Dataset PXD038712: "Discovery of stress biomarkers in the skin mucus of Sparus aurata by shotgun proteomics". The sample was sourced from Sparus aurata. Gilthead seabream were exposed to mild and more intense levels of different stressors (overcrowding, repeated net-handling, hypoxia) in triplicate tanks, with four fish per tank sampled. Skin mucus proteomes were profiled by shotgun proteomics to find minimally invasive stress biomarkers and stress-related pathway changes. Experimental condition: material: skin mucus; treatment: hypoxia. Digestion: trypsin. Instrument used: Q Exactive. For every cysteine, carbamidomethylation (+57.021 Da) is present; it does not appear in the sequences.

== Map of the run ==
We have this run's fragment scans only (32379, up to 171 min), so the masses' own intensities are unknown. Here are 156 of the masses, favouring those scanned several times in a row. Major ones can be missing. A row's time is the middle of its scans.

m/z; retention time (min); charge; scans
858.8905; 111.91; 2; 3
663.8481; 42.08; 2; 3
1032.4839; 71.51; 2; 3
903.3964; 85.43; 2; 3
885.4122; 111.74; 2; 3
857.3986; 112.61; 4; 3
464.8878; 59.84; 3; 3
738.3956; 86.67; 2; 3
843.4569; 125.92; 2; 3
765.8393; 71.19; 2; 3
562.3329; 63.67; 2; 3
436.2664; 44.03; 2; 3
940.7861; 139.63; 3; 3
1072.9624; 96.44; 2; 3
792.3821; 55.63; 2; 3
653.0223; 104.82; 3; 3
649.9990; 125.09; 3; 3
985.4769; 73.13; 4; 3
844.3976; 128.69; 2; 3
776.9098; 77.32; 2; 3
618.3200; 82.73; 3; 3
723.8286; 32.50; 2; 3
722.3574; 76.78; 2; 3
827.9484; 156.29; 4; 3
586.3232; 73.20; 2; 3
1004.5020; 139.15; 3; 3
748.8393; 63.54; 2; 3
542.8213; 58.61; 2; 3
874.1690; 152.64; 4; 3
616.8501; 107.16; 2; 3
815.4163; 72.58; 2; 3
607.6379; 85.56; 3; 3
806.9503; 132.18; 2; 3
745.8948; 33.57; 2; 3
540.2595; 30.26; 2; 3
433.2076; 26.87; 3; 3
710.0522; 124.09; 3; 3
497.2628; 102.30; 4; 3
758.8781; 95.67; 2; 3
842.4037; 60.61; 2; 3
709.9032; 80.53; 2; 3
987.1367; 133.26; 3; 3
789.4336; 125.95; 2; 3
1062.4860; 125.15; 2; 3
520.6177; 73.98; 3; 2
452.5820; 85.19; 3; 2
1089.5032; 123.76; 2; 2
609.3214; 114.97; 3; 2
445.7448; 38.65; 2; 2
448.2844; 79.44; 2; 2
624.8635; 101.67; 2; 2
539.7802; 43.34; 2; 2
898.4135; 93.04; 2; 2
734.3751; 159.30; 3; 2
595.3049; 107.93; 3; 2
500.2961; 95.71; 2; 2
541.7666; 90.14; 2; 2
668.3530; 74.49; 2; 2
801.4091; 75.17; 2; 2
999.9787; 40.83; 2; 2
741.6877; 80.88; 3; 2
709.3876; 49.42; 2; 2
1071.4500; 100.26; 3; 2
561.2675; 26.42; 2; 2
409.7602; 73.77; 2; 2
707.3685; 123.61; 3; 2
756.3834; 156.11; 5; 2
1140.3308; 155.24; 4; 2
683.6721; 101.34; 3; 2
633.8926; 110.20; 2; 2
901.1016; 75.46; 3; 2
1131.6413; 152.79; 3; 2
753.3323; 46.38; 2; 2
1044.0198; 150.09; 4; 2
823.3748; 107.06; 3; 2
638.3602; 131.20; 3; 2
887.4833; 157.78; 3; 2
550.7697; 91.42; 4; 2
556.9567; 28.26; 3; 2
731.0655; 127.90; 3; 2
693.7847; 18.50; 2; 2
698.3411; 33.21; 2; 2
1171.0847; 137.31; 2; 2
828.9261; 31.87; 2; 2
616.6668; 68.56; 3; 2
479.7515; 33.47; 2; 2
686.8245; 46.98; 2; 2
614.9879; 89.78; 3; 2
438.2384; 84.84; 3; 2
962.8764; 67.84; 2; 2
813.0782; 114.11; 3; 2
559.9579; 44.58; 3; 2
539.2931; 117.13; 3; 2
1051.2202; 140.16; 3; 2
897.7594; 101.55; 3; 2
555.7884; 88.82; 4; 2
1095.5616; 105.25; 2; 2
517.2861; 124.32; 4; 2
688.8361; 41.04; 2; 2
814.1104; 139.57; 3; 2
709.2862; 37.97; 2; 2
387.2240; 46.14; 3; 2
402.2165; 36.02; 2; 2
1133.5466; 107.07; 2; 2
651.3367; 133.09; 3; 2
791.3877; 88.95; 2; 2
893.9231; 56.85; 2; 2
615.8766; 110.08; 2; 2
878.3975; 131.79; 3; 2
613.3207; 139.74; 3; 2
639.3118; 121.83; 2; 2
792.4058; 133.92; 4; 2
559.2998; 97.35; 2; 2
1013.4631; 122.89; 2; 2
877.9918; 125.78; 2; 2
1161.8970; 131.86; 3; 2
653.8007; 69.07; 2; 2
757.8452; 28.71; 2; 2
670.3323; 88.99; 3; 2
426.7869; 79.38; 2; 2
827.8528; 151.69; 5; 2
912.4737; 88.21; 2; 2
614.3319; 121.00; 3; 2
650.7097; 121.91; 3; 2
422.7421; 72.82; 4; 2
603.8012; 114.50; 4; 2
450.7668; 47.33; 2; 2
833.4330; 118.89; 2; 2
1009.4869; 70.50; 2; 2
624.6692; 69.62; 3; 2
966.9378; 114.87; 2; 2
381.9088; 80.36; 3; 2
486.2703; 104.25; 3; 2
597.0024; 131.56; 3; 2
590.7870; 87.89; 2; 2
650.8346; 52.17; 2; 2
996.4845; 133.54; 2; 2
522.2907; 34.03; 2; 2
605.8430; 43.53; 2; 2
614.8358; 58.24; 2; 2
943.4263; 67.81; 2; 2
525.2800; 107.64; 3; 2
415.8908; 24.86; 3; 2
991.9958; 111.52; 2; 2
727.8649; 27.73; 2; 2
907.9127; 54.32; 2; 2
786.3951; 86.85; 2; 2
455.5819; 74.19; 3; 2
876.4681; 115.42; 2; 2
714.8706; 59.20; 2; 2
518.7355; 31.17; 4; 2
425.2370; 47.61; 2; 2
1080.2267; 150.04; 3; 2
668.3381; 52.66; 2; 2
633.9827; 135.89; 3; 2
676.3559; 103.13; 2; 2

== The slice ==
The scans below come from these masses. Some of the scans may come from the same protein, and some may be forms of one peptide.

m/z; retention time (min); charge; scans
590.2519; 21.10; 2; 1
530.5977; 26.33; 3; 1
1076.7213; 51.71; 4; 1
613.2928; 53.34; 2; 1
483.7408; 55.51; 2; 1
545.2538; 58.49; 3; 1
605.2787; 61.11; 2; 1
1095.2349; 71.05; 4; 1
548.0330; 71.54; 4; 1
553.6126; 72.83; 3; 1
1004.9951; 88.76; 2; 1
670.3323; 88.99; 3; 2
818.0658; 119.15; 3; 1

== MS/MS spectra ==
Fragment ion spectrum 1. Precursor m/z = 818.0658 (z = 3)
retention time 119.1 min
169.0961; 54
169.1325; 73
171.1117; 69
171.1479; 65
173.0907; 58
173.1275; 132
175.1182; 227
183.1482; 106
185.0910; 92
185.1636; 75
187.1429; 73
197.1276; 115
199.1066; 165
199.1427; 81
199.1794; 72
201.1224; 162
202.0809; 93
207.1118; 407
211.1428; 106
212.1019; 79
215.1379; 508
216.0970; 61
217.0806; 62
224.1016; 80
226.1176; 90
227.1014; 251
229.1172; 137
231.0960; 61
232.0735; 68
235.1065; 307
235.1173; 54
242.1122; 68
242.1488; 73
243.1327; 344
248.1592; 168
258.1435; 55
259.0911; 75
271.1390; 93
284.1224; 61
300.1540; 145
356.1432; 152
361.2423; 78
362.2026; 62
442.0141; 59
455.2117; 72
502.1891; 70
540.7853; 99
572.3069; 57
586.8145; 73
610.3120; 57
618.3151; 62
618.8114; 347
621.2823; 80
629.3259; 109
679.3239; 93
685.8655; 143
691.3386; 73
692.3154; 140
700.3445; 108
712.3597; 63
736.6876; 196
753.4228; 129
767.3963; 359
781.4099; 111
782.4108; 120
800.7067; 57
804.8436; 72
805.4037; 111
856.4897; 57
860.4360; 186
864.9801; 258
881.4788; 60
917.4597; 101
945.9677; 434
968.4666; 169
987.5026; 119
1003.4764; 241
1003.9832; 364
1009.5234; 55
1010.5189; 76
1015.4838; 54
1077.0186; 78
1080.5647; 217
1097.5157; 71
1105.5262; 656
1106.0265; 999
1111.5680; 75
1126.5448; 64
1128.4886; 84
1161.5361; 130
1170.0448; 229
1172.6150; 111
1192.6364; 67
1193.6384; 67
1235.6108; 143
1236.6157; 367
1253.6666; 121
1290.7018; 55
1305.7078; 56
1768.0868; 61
Proposed peptide: IEGFDGNWYLNRPNVQLTCR, probability 99%
Source protein: Nectin cell adhesion molecule 1 (NECTIN1, A0A671XPF7)
Fragment matches: y1 175.1182 | a2 215.1379 | b2 243.1327 | b3 300.1540 | y9++ 572.3069 | y10++ 629.3259 | y11++ 685.8655 | y12++ 767.3963 | y13++ 860.4360 | y14++ 917.4597 | y15++ 945.9677 | y8 987.5026 | y16++ 1003.4764 | y16++ isotope 1003.9832 | y17++ 1077.0186 | y18++ 1105.5262 | y18++ isotope 1106.0265 | y19-NH3++ 1161.5361 | y19++ 1170.0448
Further peaks fit a co-eluting peptide: SFYPEEVSSM[Oxidation]VLTK (2+, m/z 816.90): b2 235.1065 | y2 248.1592 | y3 361.2423 | y7 781.4099 | y9 1009.5234 | y11 1235.6108

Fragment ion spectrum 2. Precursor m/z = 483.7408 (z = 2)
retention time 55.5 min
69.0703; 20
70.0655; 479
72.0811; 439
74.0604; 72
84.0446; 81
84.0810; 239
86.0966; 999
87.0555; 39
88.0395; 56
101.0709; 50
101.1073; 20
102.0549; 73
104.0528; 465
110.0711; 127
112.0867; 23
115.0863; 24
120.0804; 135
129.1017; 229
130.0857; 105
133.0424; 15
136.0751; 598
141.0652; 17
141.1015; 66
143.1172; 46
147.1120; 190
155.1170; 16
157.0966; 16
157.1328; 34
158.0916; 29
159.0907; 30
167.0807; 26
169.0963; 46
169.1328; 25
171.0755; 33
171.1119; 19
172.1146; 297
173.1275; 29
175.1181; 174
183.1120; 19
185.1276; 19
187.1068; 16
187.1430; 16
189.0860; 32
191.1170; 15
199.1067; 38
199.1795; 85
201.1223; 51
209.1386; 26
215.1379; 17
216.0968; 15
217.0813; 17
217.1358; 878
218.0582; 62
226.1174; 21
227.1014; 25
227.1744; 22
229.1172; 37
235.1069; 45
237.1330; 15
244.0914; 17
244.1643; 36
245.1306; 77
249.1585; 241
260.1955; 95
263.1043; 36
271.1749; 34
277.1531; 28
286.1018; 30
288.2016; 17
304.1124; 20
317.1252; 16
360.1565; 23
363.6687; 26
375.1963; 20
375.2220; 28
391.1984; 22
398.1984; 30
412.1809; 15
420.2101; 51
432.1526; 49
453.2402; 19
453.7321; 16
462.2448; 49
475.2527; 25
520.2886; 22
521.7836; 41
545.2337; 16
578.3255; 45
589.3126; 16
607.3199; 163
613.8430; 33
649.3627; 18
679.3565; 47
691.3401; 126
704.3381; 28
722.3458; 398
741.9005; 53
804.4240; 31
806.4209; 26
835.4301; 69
Proposed peptide: MIDSTMLR, probability 99%
Source protein: Envoplakin a (evpla, A0A671YGU6)
Fragment matches: immonium T 74.0604 | immonium L/I 86.0966 | immonium D 88.0395 | immonium M 104.0528 | immonium R-NH3 112.0867 | y1-NH3 158.0916 | y1 175.1181 | a2 217.1358 | b2 245.1306 | y2-NH3 271.1749 | int(DST-H2O) 286.1018 | y2 288.2016 | int(DST) 304.1124 | b3 360.1565 | y4 520.2886 | y5-H2O 589.3126 | y5 607.3199 | y6-H2O 704.3381 | y6 722.3458 | y7 835.4301

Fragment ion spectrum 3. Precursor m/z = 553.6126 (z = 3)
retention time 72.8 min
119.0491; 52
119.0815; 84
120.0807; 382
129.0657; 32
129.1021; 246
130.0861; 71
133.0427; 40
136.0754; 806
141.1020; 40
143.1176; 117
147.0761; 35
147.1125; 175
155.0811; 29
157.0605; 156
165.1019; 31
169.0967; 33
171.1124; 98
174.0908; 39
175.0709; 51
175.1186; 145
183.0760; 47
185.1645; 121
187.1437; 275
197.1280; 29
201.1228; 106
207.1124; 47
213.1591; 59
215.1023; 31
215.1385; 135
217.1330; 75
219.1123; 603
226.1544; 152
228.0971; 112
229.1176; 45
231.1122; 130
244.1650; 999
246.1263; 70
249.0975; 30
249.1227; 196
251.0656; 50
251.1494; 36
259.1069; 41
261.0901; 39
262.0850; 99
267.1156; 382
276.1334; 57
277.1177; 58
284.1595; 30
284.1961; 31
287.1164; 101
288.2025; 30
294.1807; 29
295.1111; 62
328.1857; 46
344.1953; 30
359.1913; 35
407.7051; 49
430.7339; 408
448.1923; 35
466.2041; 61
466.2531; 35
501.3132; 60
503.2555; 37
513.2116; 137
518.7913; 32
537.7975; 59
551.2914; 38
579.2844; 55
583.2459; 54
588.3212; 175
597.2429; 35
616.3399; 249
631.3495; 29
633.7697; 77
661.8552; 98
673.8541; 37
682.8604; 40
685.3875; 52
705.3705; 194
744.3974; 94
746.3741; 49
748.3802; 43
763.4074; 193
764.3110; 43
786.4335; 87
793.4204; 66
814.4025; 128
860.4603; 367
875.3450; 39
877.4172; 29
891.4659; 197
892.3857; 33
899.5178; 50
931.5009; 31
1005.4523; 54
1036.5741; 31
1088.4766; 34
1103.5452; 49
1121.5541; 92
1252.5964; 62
Proposed peptide: YMEAQHLTGGLVDPK, probability 99%
Source protein: Envoplakin a (evpla, A0A671YGU6)
Fragment matches: y1-H2O 129.1021 | y1-NH3 130.0861 | immonium Y 136.0754 | y1 147.1125 | y2-H2O 226.1544 | y2 244.1650 | a2 267.1156 | b2 295.1111 | int(LVD) 328.1857 | y3 359.1913 | int(EAQH) 466.2041 | y10++ 518.7913 | y13-H2O++ 673.8541 | y13++ 682.8604 | y7 685.3875 | y14++ 748.3802 | y8 786.4335 | y9 899.5178 | y10 1036.5741 | b10 1088.4766

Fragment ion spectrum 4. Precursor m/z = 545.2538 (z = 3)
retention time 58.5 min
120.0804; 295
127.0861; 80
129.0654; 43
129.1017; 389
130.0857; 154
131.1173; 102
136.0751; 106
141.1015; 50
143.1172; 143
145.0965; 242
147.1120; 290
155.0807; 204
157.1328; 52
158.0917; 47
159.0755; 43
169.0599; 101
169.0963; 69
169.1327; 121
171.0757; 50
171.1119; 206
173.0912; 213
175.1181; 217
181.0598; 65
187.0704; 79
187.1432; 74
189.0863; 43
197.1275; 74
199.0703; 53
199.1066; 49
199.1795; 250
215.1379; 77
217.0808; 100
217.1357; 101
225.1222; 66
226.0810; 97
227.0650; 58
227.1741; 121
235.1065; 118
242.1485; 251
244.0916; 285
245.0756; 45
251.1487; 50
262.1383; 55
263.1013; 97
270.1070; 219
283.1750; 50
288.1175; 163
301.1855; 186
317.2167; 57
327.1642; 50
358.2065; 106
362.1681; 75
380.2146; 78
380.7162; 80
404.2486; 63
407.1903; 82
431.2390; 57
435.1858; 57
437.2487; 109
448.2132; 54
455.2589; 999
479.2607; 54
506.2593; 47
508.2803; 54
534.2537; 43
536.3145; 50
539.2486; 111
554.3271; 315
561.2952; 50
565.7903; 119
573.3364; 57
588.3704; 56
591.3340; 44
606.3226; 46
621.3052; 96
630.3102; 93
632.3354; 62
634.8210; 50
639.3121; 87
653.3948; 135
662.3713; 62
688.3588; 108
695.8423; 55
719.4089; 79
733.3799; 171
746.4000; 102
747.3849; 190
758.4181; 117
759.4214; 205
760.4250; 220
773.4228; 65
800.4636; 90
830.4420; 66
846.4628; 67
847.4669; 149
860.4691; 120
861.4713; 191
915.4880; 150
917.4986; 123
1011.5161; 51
Proposed peptide: QDMEDEIQRINDK, probability 90%
Source protein: Envoplakin a (evpla, A0A671YGU6)
Fragment matches: y1-H2O 129.1017 | y1-NH3 130.0857 | y1 147.1120 | b2-H2O 226.0810 | b2-NH3 227.0650 | b2 244.0916 | y2 262.1383 | y8++ 508.2803 | precursor-H2O+++ 539.2486 | y9++ 565.7903 | y10-H2O++ 621.3052 | y10++ 630.3102 | y6 773.4228

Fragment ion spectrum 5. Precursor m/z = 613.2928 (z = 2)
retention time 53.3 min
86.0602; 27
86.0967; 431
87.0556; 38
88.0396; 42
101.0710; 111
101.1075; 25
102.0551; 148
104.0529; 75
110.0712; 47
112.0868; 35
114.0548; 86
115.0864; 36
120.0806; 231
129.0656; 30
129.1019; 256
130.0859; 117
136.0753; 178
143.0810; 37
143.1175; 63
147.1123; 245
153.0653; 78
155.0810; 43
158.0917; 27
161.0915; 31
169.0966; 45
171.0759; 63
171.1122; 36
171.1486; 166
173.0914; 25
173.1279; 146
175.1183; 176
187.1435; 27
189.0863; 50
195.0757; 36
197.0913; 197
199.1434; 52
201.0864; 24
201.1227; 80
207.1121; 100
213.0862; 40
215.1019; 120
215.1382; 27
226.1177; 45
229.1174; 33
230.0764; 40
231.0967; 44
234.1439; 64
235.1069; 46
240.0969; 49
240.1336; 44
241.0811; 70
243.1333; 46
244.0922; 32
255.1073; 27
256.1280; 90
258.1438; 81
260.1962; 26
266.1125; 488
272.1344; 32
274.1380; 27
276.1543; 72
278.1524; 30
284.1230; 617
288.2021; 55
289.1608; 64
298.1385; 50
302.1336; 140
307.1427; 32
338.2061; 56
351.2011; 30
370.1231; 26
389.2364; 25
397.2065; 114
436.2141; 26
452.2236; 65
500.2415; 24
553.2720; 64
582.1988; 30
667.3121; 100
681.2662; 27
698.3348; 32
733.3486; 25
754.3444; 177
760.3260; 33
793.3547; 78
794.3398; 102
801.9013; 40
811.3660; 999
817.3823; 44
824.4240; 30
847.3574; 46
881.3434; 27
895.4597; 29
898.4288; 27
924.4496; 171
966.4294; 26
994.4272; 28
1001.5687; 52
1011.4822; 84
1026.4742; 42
Proposed peptide: [Acetyl]-ATSLGSNTYNR, probability 99%
Source protein: Pre-mRNA-splicing factor RBM22 (RBM22, A0A671WLA3)
Fragment matches: a1 86.0602 | immonium L/I 86.0967 | immonium N 87.0556 | immonium R-NH3 112.0868 | b1 114.0548 | immonium Y 136.0753 | int(LG-CO) 143.1175 | y1-NH3 158.0917 | int(TS-CO) 161.0915 | int(TS-H2O) 171.0759 | int(LG) 171.1122 | int(SL-CO) 173.1279 | y1 175.1183 | int(TS) 189.0863 | b2-H2O 197.0913 | int(SL) 201.1227 | b2 215.1019 | int(SLG-H2O) 240.1336 | int(SLG) 258.1438 | y2-NH3 272.1344 | a3 274.1380 | b3-H2O 284.1230 | y2 289.1608 | b3 302.1336 | b4-H2O 397.2065 | y3 452.2236 | y4 553.2720 | y5 667.3121 | y6 754.3444 | y7-H2O 793.3547 | y7-NH3 794.3398 | y7 811.3660 | y8 924.4496 | y9 1011.4822
Further peaks fit a co-eluting peptide: DRLDMESFSK (2+, m/z 614.29): y1 147.1123 | y2 234.1439 | b4 500.2415 | b6 760.3260 | b7 847.3574 | b8 994.4272

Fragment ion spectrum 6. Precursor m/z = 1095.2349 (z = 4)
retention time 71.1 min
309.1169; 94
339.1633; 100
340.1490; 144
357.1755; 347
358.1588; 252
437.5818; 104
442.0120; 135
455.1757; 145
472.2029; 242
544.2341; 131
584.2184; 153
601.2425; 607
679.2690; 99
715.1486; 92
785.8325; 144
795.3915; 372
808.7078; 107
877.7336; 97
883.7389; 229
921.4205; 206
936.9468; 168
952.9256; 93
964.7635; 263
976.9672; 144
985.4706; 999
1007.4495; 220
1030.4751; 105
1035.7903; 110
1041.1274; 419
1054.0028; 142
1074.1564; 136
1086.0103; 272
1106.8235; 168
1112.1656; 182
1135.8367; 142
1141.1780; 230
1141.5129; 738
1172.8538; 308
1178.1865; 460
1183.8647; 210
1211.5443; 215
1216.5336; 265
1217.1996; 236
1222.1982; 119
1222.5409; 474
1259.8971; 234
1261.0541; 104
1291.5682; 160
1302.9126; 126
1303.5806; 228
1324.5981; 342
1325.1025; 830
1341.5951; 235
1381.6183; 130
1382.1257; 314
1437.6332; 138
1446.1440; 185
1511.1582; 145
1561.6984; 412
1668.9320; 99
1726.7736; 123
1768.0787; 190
Proposed peptide: no reliable match

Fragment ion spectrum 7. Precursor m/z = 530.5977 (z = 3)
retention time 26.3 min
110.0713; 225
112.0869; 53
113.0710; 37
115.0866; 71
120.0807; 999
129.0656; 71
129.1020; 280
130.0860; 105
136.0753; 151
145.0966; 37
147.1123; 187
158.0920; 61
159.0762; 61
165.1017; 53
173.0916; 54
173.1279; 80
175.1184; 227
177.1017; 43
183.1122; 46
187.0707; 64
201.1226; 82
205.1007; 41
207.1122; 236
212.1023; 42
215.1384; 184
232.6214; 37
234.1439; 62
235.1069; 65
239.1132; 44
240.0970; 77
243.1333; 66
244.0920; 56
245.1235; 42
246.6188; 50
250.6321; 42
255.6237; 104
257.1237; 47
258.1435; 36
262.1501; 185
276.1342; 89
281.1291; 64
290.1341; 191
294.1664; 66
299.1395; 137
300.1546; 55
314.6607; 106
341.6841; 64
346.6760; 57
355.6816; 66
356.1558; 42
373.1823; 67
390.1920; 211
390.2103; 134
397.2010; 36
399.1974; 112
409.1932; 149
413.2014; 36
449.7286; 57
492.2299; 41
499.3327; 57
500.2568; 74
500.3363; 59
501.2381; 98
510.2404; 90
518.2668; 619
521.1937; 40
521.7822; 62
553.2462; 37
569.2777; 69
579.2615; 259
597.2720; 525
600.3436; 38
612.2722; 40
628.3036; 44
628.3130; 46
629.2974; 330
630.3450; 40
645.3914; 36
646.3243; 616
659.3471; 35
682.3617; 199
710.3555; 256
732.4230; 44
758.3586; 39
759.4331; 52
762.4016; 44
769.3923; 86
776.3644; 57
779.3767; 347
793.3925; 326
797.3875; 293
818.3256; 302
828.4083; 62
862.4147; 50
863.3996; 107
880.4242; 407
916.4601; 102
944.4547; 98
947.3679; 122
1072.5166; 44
Proposed peptide: RHDTSLSFQQQSR, probability 99%
Source protein: Envoplakin a (evpla, A0A671YGU6)
Fragment matches: immonium H 110.0713 | immonium R-NH3 112.0869 | immonium F 120.0807 | y1-NH3 158.0920 | int(SL-CO) 173.1279 | y1 175.1184 | int(SL-H2O) 183.1122 | int(SL) 201.1226 | b3++ 205.1007 | int(SF-CO) 207.1122 | int(SF) 235.1069 | y2-NH3 245.1235 | b4-H2O++ 246.6188 | y4-H2O++ 250.6321 | b4++ 255.6237 | int(QQ) 257.1237 | y2 262.1501 | int(FQ) 276.1342 | b5-H2O++ 290.1341 | b2 294.1664 | b5++ 299.1395 | y5-H2O++ 314.6607 | b6-H2O++ 346.6760 | b6++ 355.6816 | y3-NH3 373.1823 | b7-H2O++ 390.1920 | y3 390.2103 | y6++ 397.2010 | b7++ 399.1974 | b3 409.1932 | b4-H2O 492.2299 | y4-H2O 500.2568 | y4-NH3 501.2381 | b4 510.2404 | y4 518.2668 | a5 569.2777 | b5-H2O 579.2615 | b5 597.2720 | y5-H2O 628.3130 | y5-NH3 629.2974 | y5 646.3243 | a6 682.3617 | b6 710.3555 | a7 769.3923 | y6-NH3 776.3644 | b7-H2O 779.3767 | y6 793.3925 | b7 797.3875 | y7-H2O 862.4147 | y7-NH3 863.3996 | y7 880.4242 | a8 916.4601 | b8 944.4547 | b9 1072.5166

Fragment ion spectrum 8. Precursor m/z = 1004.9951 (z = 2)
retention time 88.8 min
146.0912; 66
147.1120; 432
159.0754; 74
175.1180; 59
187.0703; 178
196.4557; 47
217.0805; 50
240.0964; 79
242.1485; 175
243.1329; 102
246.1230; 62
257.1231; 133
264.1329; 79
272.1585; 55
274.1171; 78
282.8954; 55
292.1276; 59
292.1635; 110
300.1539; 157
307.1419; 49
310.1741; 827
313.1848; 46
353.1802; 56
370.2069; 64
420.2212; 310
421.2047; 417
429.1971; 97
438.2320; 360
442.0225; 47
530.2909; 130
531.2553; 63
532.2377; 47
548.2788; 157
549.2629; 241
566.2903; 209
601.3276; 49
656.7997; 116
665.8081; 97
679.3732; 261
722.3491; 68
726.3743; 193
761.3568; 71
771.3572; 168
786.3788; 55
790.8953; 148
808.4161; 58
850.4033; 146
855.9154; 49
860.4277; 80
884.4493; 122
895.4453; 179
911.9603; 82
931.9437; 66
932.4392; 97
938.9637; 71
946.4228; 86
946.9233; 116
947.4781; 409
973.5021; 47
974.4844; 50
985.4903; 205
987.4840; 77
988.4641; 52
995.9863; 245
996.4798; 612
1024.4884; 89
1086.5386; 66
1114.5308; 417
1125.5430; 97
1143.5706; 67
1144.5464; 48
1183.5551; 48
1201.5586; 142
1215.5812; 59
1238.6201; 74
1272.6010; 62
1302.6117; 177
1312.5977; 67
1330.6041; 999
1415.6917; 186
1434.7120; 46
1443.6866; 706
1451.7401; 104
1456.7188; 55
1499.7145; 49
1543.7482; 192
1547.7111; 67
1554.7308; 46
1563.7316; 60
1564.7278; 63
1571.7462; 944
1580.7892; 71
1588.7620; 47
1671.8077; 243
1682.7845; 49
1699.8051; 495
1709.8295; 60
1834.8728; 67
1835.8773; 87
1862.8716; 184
Proposed peptide: DALEEGRLTESELQQYK, probability 99%
Source protein: Envoplakin a (evpla, A0A671YGU6)
Fragment matches: y1 147.1120 | a2 159.0754 | b2 187.0703 | int(ES) 217.0805 | int(LQ) 242.1485 | int(LE) 243.1329 | int(QQ) 257.1231 | int(QY-CO) 264.1329 | a3 272.1585 | int(QY) 292.1276 | y2-H2O 292.1635 | b3 300.1539 | y2 310.1741 | int(LQQ) 370.2069 | y3-H2O 420.2212 | y3-NH3 421.2047 | b4 429.1971 | y3 438.2320 | y4-H2O 548.2788 | y4-NH3 549.2629 | y4 566.2903 | b12-H2O++ 656.7997 | b12++ 665.8081 | y5 679.3732 | b13++ 722.3491 | y12++ 726.3743 | b7 771.3572 | b14++ 786.3788 | y13++ 790.8953 | y6 808.4161 | b15++ 850.4033 | b8 884.4493 | y7 895.4453 | y15++ 911.9603 | b16++ 931.9437 | b16++ isotope 932.4392 | y16-NH3++ 938.9637 | y16++ 947.4781 | b9 985.4903 | precursor-H2O++ 995.9863 | precursor-NH3++ 996.4798 | y8 1024.4884 | a10 1086.5386 | b10 1114.5308 | y9 1125.5430 | b11-H2O 1183.5551 | b11 1201.5586 | y10 1238.6201 | a12 1302.6117 | b12-H2O 1312.5977 | b12 1330.6041 | a13 1415.6917 | y12-NH3 1434.7120 | b13 1443.6866 | y12 1451.7401 | a14 1543.7482 | b14-NH3 1554.7308 | b14 1571.7462 | y13 1580.7892 | a15 1671.8077 | b15-NH3 1682.7845 | b15 1699.8051 | y14 1709.8295 | a16 1834.8728 | a16 isotope 1835.8773 | b16 1862.8716

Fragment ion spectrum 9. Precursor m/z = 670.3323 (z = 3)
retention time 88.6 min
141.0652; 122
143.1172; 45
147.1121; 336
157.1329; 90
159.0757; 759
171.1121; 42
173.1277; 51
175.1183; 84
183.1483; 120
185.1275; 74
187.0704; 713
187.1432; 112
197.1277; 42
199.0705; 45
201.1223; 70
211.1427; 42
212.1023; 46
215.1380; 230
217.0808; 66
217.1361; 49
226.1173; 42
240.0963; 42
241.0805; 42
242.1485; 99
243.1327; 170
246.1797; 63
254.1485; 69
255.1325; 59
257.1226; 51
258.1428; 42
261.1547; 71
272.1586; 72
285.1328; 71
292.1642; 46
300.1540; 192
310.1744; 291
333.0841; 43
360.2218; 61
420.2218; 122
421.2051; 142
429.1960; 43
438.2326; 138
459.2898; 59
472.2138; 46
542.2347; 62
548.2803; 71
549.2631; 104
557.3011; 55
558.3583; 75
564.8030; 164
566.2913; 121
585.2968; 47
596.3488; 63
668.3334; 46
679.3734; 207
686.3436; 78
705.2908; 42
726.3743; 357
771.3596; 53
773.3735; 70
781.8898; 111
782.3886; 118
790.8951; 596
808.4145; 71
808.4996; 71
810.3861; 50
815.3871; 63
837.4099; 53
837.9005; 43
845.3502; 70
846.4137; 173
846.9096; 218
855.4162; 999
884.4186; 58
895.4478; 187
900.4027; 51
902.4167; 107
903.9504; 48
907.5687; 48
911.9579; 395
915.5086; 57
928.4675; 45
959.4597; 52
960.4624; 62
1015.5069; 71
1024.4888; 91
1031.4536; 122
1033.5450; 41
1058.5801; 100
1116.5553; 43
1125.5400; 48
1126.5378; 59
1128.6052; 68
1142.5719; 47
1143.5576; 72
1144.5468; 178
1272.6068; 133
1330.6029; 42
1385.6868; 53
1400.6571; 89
Same neutral mass as scan 8, in a different charge state and at about the same time. Shared peaks include scan 8's y5, y6, y7, y8, y9, y12++, y13++ and y15++.
Proposed peptide: DALEEGRLTESELQQYK, probability 99%
Source protein: Envoplakin a (evpla, A0A671YGU6)
Fragment matches: y1 147.1121 | int(AL-CO) 157.1329 | a2 159.0757 | int(AL) 185.1275 | b2 187.0704 | int(LT-CO) 187.1432 | int(LT-H2O) 197.1277 | int(ES-H2O) 199.0705 | int(LT) 215.1380 | int(ES) 217.0808 | int(LQ) 242.1485 | int(LE) 243.1327 | int(QQ) 257.1226 | a3 272.1586 | y2-H2O 292.1642 | b3 300.1540 | y2 310.1744 | y3-H2O 420.2218 | y3-NH3 421.2051 | b4 429.1960 | y3 438.2326 | int(EEGR) 472.2138 | y4-H2O 548.2803 | y4-NH3 549.2631 | y4 566.2913 | y5 679.3734 | y12++ 726.3743 | b7 771.3596 | y13-H2O++ 781.8898 | y13-NH3++ 782.3886 | y13++ 790.8951 | y6 808.4145 | y14-H2O++ 846.4137 | y14-NH3++ 846.9096 | y14++ 855.4162 | y7 895.4478 | y15++ 911.9579 | y8 1024.4888 | y9 1125.5400 | y9 isotope 1126.5378 | b12 1330.6029

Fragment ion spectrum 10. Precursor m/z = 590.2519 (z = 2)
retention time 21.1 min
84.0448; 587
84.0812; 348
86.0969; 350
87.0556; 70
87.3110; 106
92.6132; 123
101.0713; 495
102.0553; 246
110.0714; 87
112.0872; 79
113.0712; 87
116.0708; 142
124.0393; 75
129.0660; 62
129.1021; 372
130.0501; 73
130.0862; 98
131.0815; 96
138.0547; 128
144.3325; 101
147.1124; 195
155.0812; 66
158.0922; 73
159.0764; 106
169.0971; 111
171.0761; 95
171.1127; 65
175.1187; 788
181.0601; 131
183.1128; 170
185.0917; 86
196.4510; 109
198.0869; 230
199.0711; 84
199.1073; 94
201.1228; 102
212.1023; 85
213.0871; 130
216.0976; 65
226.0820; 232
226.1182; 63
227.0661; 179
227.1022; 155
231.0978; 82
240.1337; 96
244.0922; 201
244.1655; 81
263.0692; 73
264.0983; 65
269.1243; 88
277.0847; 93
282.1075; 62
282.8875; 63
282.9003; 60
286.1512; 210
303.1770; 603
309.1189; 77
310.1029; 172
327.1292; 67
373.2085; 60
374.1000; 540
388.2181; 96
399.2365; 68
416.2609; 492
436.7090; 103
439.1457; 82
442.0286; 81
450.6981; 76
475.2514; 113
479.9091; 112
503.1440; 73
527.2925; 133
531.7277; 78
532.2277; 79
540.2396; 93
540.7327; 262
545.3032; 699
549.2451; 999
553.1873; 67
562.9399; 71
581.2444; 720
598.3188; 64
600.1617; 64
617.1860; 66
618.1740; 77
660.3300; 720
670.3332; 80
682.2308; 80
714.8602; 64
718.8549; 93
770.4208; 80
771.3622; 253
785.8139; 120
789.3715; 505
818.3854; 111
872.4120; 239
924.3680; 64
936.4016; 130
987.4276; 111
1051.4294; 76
Proposed peptide: QDM[Oxidation]EDEIQR, probability 99%
Source protein: Envoplakin a (evpla, A0A671YGU6)
Fragment matches: immonium E-H2O 84.0448 | immonium L/I 86.0969 | a1 101.0713 | immonium E 102.0553 | immonium R-NH3 112.0872 | y1-NH3 158.0922 | y1 175.1187 | a2 216.0976 | b2-H2O 226.0820 | b2-NH3 227.0661 | b2 244.0922 | int(DM[Oxidation]) 263.0692 | int(M[Oxidation]E) 277.0847 | y2-NH3 286.1512 | y2 303.1770 | b3-CH4SO 327.1292 | b3-NH3 374.1000 | y3-NH3 399.2365 | y3 416.2609 | b4-NH3 503.1440 | y4-H2O 527.2925 | y4 545.3032 | precursor-H2O++ 581.2444 | b5-H2O 617.1860 | b5-NH3 618.1740 | y5 660.3300 | y6-H2O 771.3622 | y6 789.3715 | y7-CH4SO 872.4120 | y7 936.4016 | y8 1051.4294

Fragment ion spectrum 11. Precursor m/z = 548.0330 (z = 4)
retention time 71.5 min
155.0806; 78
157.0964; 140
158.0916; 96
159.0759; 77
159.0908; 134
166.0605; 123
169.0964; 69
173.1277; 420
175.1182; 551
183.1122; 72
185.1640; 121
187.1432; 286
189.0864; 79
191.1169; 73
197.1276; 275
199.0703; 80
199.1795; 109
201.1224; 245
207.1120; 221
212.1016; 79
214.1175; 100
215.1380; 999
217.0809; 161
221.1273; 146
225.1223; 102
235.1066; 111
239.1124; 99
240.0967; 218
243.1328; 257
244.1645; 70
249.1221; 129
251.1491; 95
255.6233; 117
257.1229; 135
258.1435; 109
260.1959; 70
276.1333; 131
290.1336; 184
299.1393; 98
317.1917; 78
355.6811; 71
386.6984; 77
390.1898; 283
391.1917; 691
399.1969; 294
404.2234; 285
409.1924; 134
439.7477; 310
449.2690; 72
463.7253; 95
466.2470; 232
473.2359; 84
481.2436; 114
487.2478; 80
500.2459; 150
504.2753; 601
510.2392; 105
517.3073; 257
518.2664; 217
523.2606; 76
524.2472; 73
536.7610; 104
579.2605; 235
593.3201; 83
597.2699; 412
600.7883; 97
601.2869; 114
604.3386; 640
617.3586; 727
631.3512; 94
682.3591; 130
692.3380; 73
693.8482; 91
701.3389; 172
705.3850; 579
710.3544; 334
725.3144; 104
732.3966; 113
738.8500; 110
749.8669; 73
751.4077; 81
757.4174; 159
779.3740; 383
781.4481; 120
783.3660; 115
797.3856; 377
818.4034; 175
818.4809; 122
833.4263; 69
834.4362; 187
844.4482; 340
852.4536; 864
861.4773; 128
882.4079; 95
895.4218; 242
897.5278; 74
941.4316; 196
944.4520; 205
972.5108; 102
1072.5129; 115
Relative to scan 7, this peptide measures about 599.33 Da heavier. Shared peaks include scan 7's b5++, b6, b6++, b7, b7++, b8, b9 and y1. Moved by the same mass: that scan's y2 to 861.4773 (y7 here).
Proposed peptide: RHDTSLSFQQQSR[Deamidated]LISER, probability 90%
Source protein: Envoplakin a (evpla, A0A671YGU6)
Fragment matches: y1-NH3 158.0916 | y1 175.1182 | b4++ 255.6233 | b5-H2O++ 290.1336 | b5++ 299.1393 | b6++ 355.6811 | b7-H2O++ 390.1898 | y3 391.1917 | b7++ 399.1969 | b3 409.1924 | b8-H2O++ 463.7253 | y4-NH3 487.2478 | y4 504.2753 | b4 510.2392 | b9++ 536.7610 | b5-H2O 579.2605 | b5 597.2699 | b10++ 600.7883 | b10++ isotope 601.2869 | y5 617.3586 | a6 682.3591 | b6-H2O 692.3380 | b6 710.3544 | y6-NH3 757.4174 | b7-H2O 779.3740 | b7 797.3856 | y7-NH3 844.4482 | y7 861.4773 | b8 944.4520 | y8-NH3 972.5108 | b9 1072.5129

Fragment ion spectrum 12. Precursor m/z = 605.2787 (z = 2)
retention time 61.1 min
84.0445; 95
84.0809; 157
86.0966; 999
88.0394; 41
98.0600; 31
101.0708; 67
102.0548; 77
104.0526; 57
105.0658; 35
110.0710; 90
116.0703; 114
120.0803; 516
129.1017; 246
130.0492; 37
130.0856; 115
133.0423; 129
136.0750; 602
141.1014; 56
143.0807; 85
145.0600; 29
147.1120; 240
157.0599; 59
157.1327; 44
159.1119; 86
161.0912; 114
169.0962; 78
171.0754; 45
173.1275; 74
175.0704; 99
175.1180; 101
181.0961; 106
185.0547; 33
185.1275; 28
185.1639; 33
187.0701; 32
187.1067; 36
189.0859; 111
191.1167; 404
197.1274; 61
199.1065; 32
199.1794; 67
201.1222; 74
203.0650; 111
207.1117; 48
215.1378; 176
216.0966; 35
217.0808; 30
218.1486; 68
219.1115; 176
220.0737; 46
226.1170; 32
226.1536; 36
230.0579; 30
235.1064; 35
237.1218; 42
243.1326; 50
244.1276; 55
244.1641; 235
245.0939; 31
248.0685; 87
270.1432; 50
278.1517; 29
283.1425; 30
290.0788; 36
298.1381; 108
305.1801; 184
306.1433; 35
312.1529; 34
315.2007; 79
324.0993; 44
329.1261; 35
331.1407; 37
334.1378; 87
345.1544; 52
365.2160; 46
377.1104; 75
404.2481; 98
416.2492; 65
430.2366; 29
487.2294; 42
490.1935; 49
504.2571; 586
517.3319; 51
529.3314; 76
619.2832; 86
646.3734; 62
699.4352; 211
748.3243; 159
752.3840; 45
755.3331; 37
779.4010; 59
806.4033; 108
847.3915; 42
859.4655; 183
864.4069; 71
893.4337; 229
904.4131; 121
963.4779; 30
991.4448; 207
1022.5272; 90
Proposed peptide: AFSGVEDPMTR, probability 90%
Source protein: Envoplakin a (evpla, A0A671YGU6)
Fragment matches: immonium E-H2O 84.0445 | immonium D 88.0394 | immonium E 102.0548 | immonium M 104.0526 | immonium F 120.0803 | y1 175.1180 | a2 191.1167 | b2 219.1115 | int(SGV-H2O) 226.1170 | int(SGV) 244.1276 | a3 278.1517 | b3 306.1433 | b4-H2O 345.1544 | y4-NH3 487.2294 | y4 504.2571 | y5 619.2832 | y6 748.3243 | y7 847.3915 | y8 904.4131 | y9 991.4448

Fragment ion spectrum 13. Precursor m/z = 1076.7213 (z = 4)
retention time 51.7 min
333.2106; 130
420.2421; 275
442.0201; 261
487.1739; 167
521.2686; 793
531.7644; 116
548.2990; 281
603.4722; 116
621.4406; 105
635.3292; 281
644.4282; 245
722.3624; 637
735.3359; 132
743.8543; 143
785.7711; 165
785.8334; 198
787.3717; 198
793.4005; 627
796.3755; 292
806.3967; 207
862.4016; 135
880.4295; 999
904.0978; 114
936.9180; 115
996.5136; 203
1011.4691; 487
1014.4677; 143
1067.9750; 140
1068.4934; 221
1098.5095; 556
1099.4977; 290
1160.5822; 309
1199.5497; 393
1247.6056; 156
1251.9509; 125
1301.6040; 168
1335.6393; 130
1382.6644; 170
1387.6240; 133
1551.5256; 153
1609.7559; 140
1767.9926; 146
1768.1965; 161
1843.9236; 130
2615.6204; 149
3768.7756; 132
Proposed peptide: unidentified

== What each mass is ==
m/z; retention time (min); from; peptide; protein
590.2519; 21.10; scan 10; QDM[Oxidation]EDEIQR; evpla
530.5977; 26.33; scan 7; RHDTSLSFQQQSR; evpla
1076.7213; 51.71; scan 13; unknown; -
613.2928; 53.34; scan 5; [Acetyl]-ATSLGSNTYNR; RBM22
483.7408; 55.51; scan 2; MIDSTMLR; evpla
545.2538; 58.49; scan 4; QDMEDEIQRINDK; evpla
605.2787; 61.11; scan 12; AFSGVEDPMTR; evpla
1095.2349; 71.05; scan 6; unknown; -
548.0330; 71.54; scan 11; RHDTSLSFQQQSR[Deamidated]LISER; evpla
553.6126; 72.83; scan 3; YMEAQHLTGGLVDPK; evpla
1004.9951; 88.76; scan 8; DALEEGRLTESELQQYK; evpla
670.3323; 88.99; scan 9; DALEEGRLTESELQQYK; evpla
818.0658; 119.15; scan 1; IEGFDGNWYLNRPNVQLTCR; NECTIN1

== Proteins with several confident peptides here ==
- Scans 2, 3, 4, 7, 8, 9, 10, 11 and 12: 8 peptides of Envoplakin a (evpla, A0A671YGU6). These scans cover residues 1524-1536, 1579-1596, 1723-1739, 1861-1871, 1893-1907 and 1922-1929 of its 1991 residues.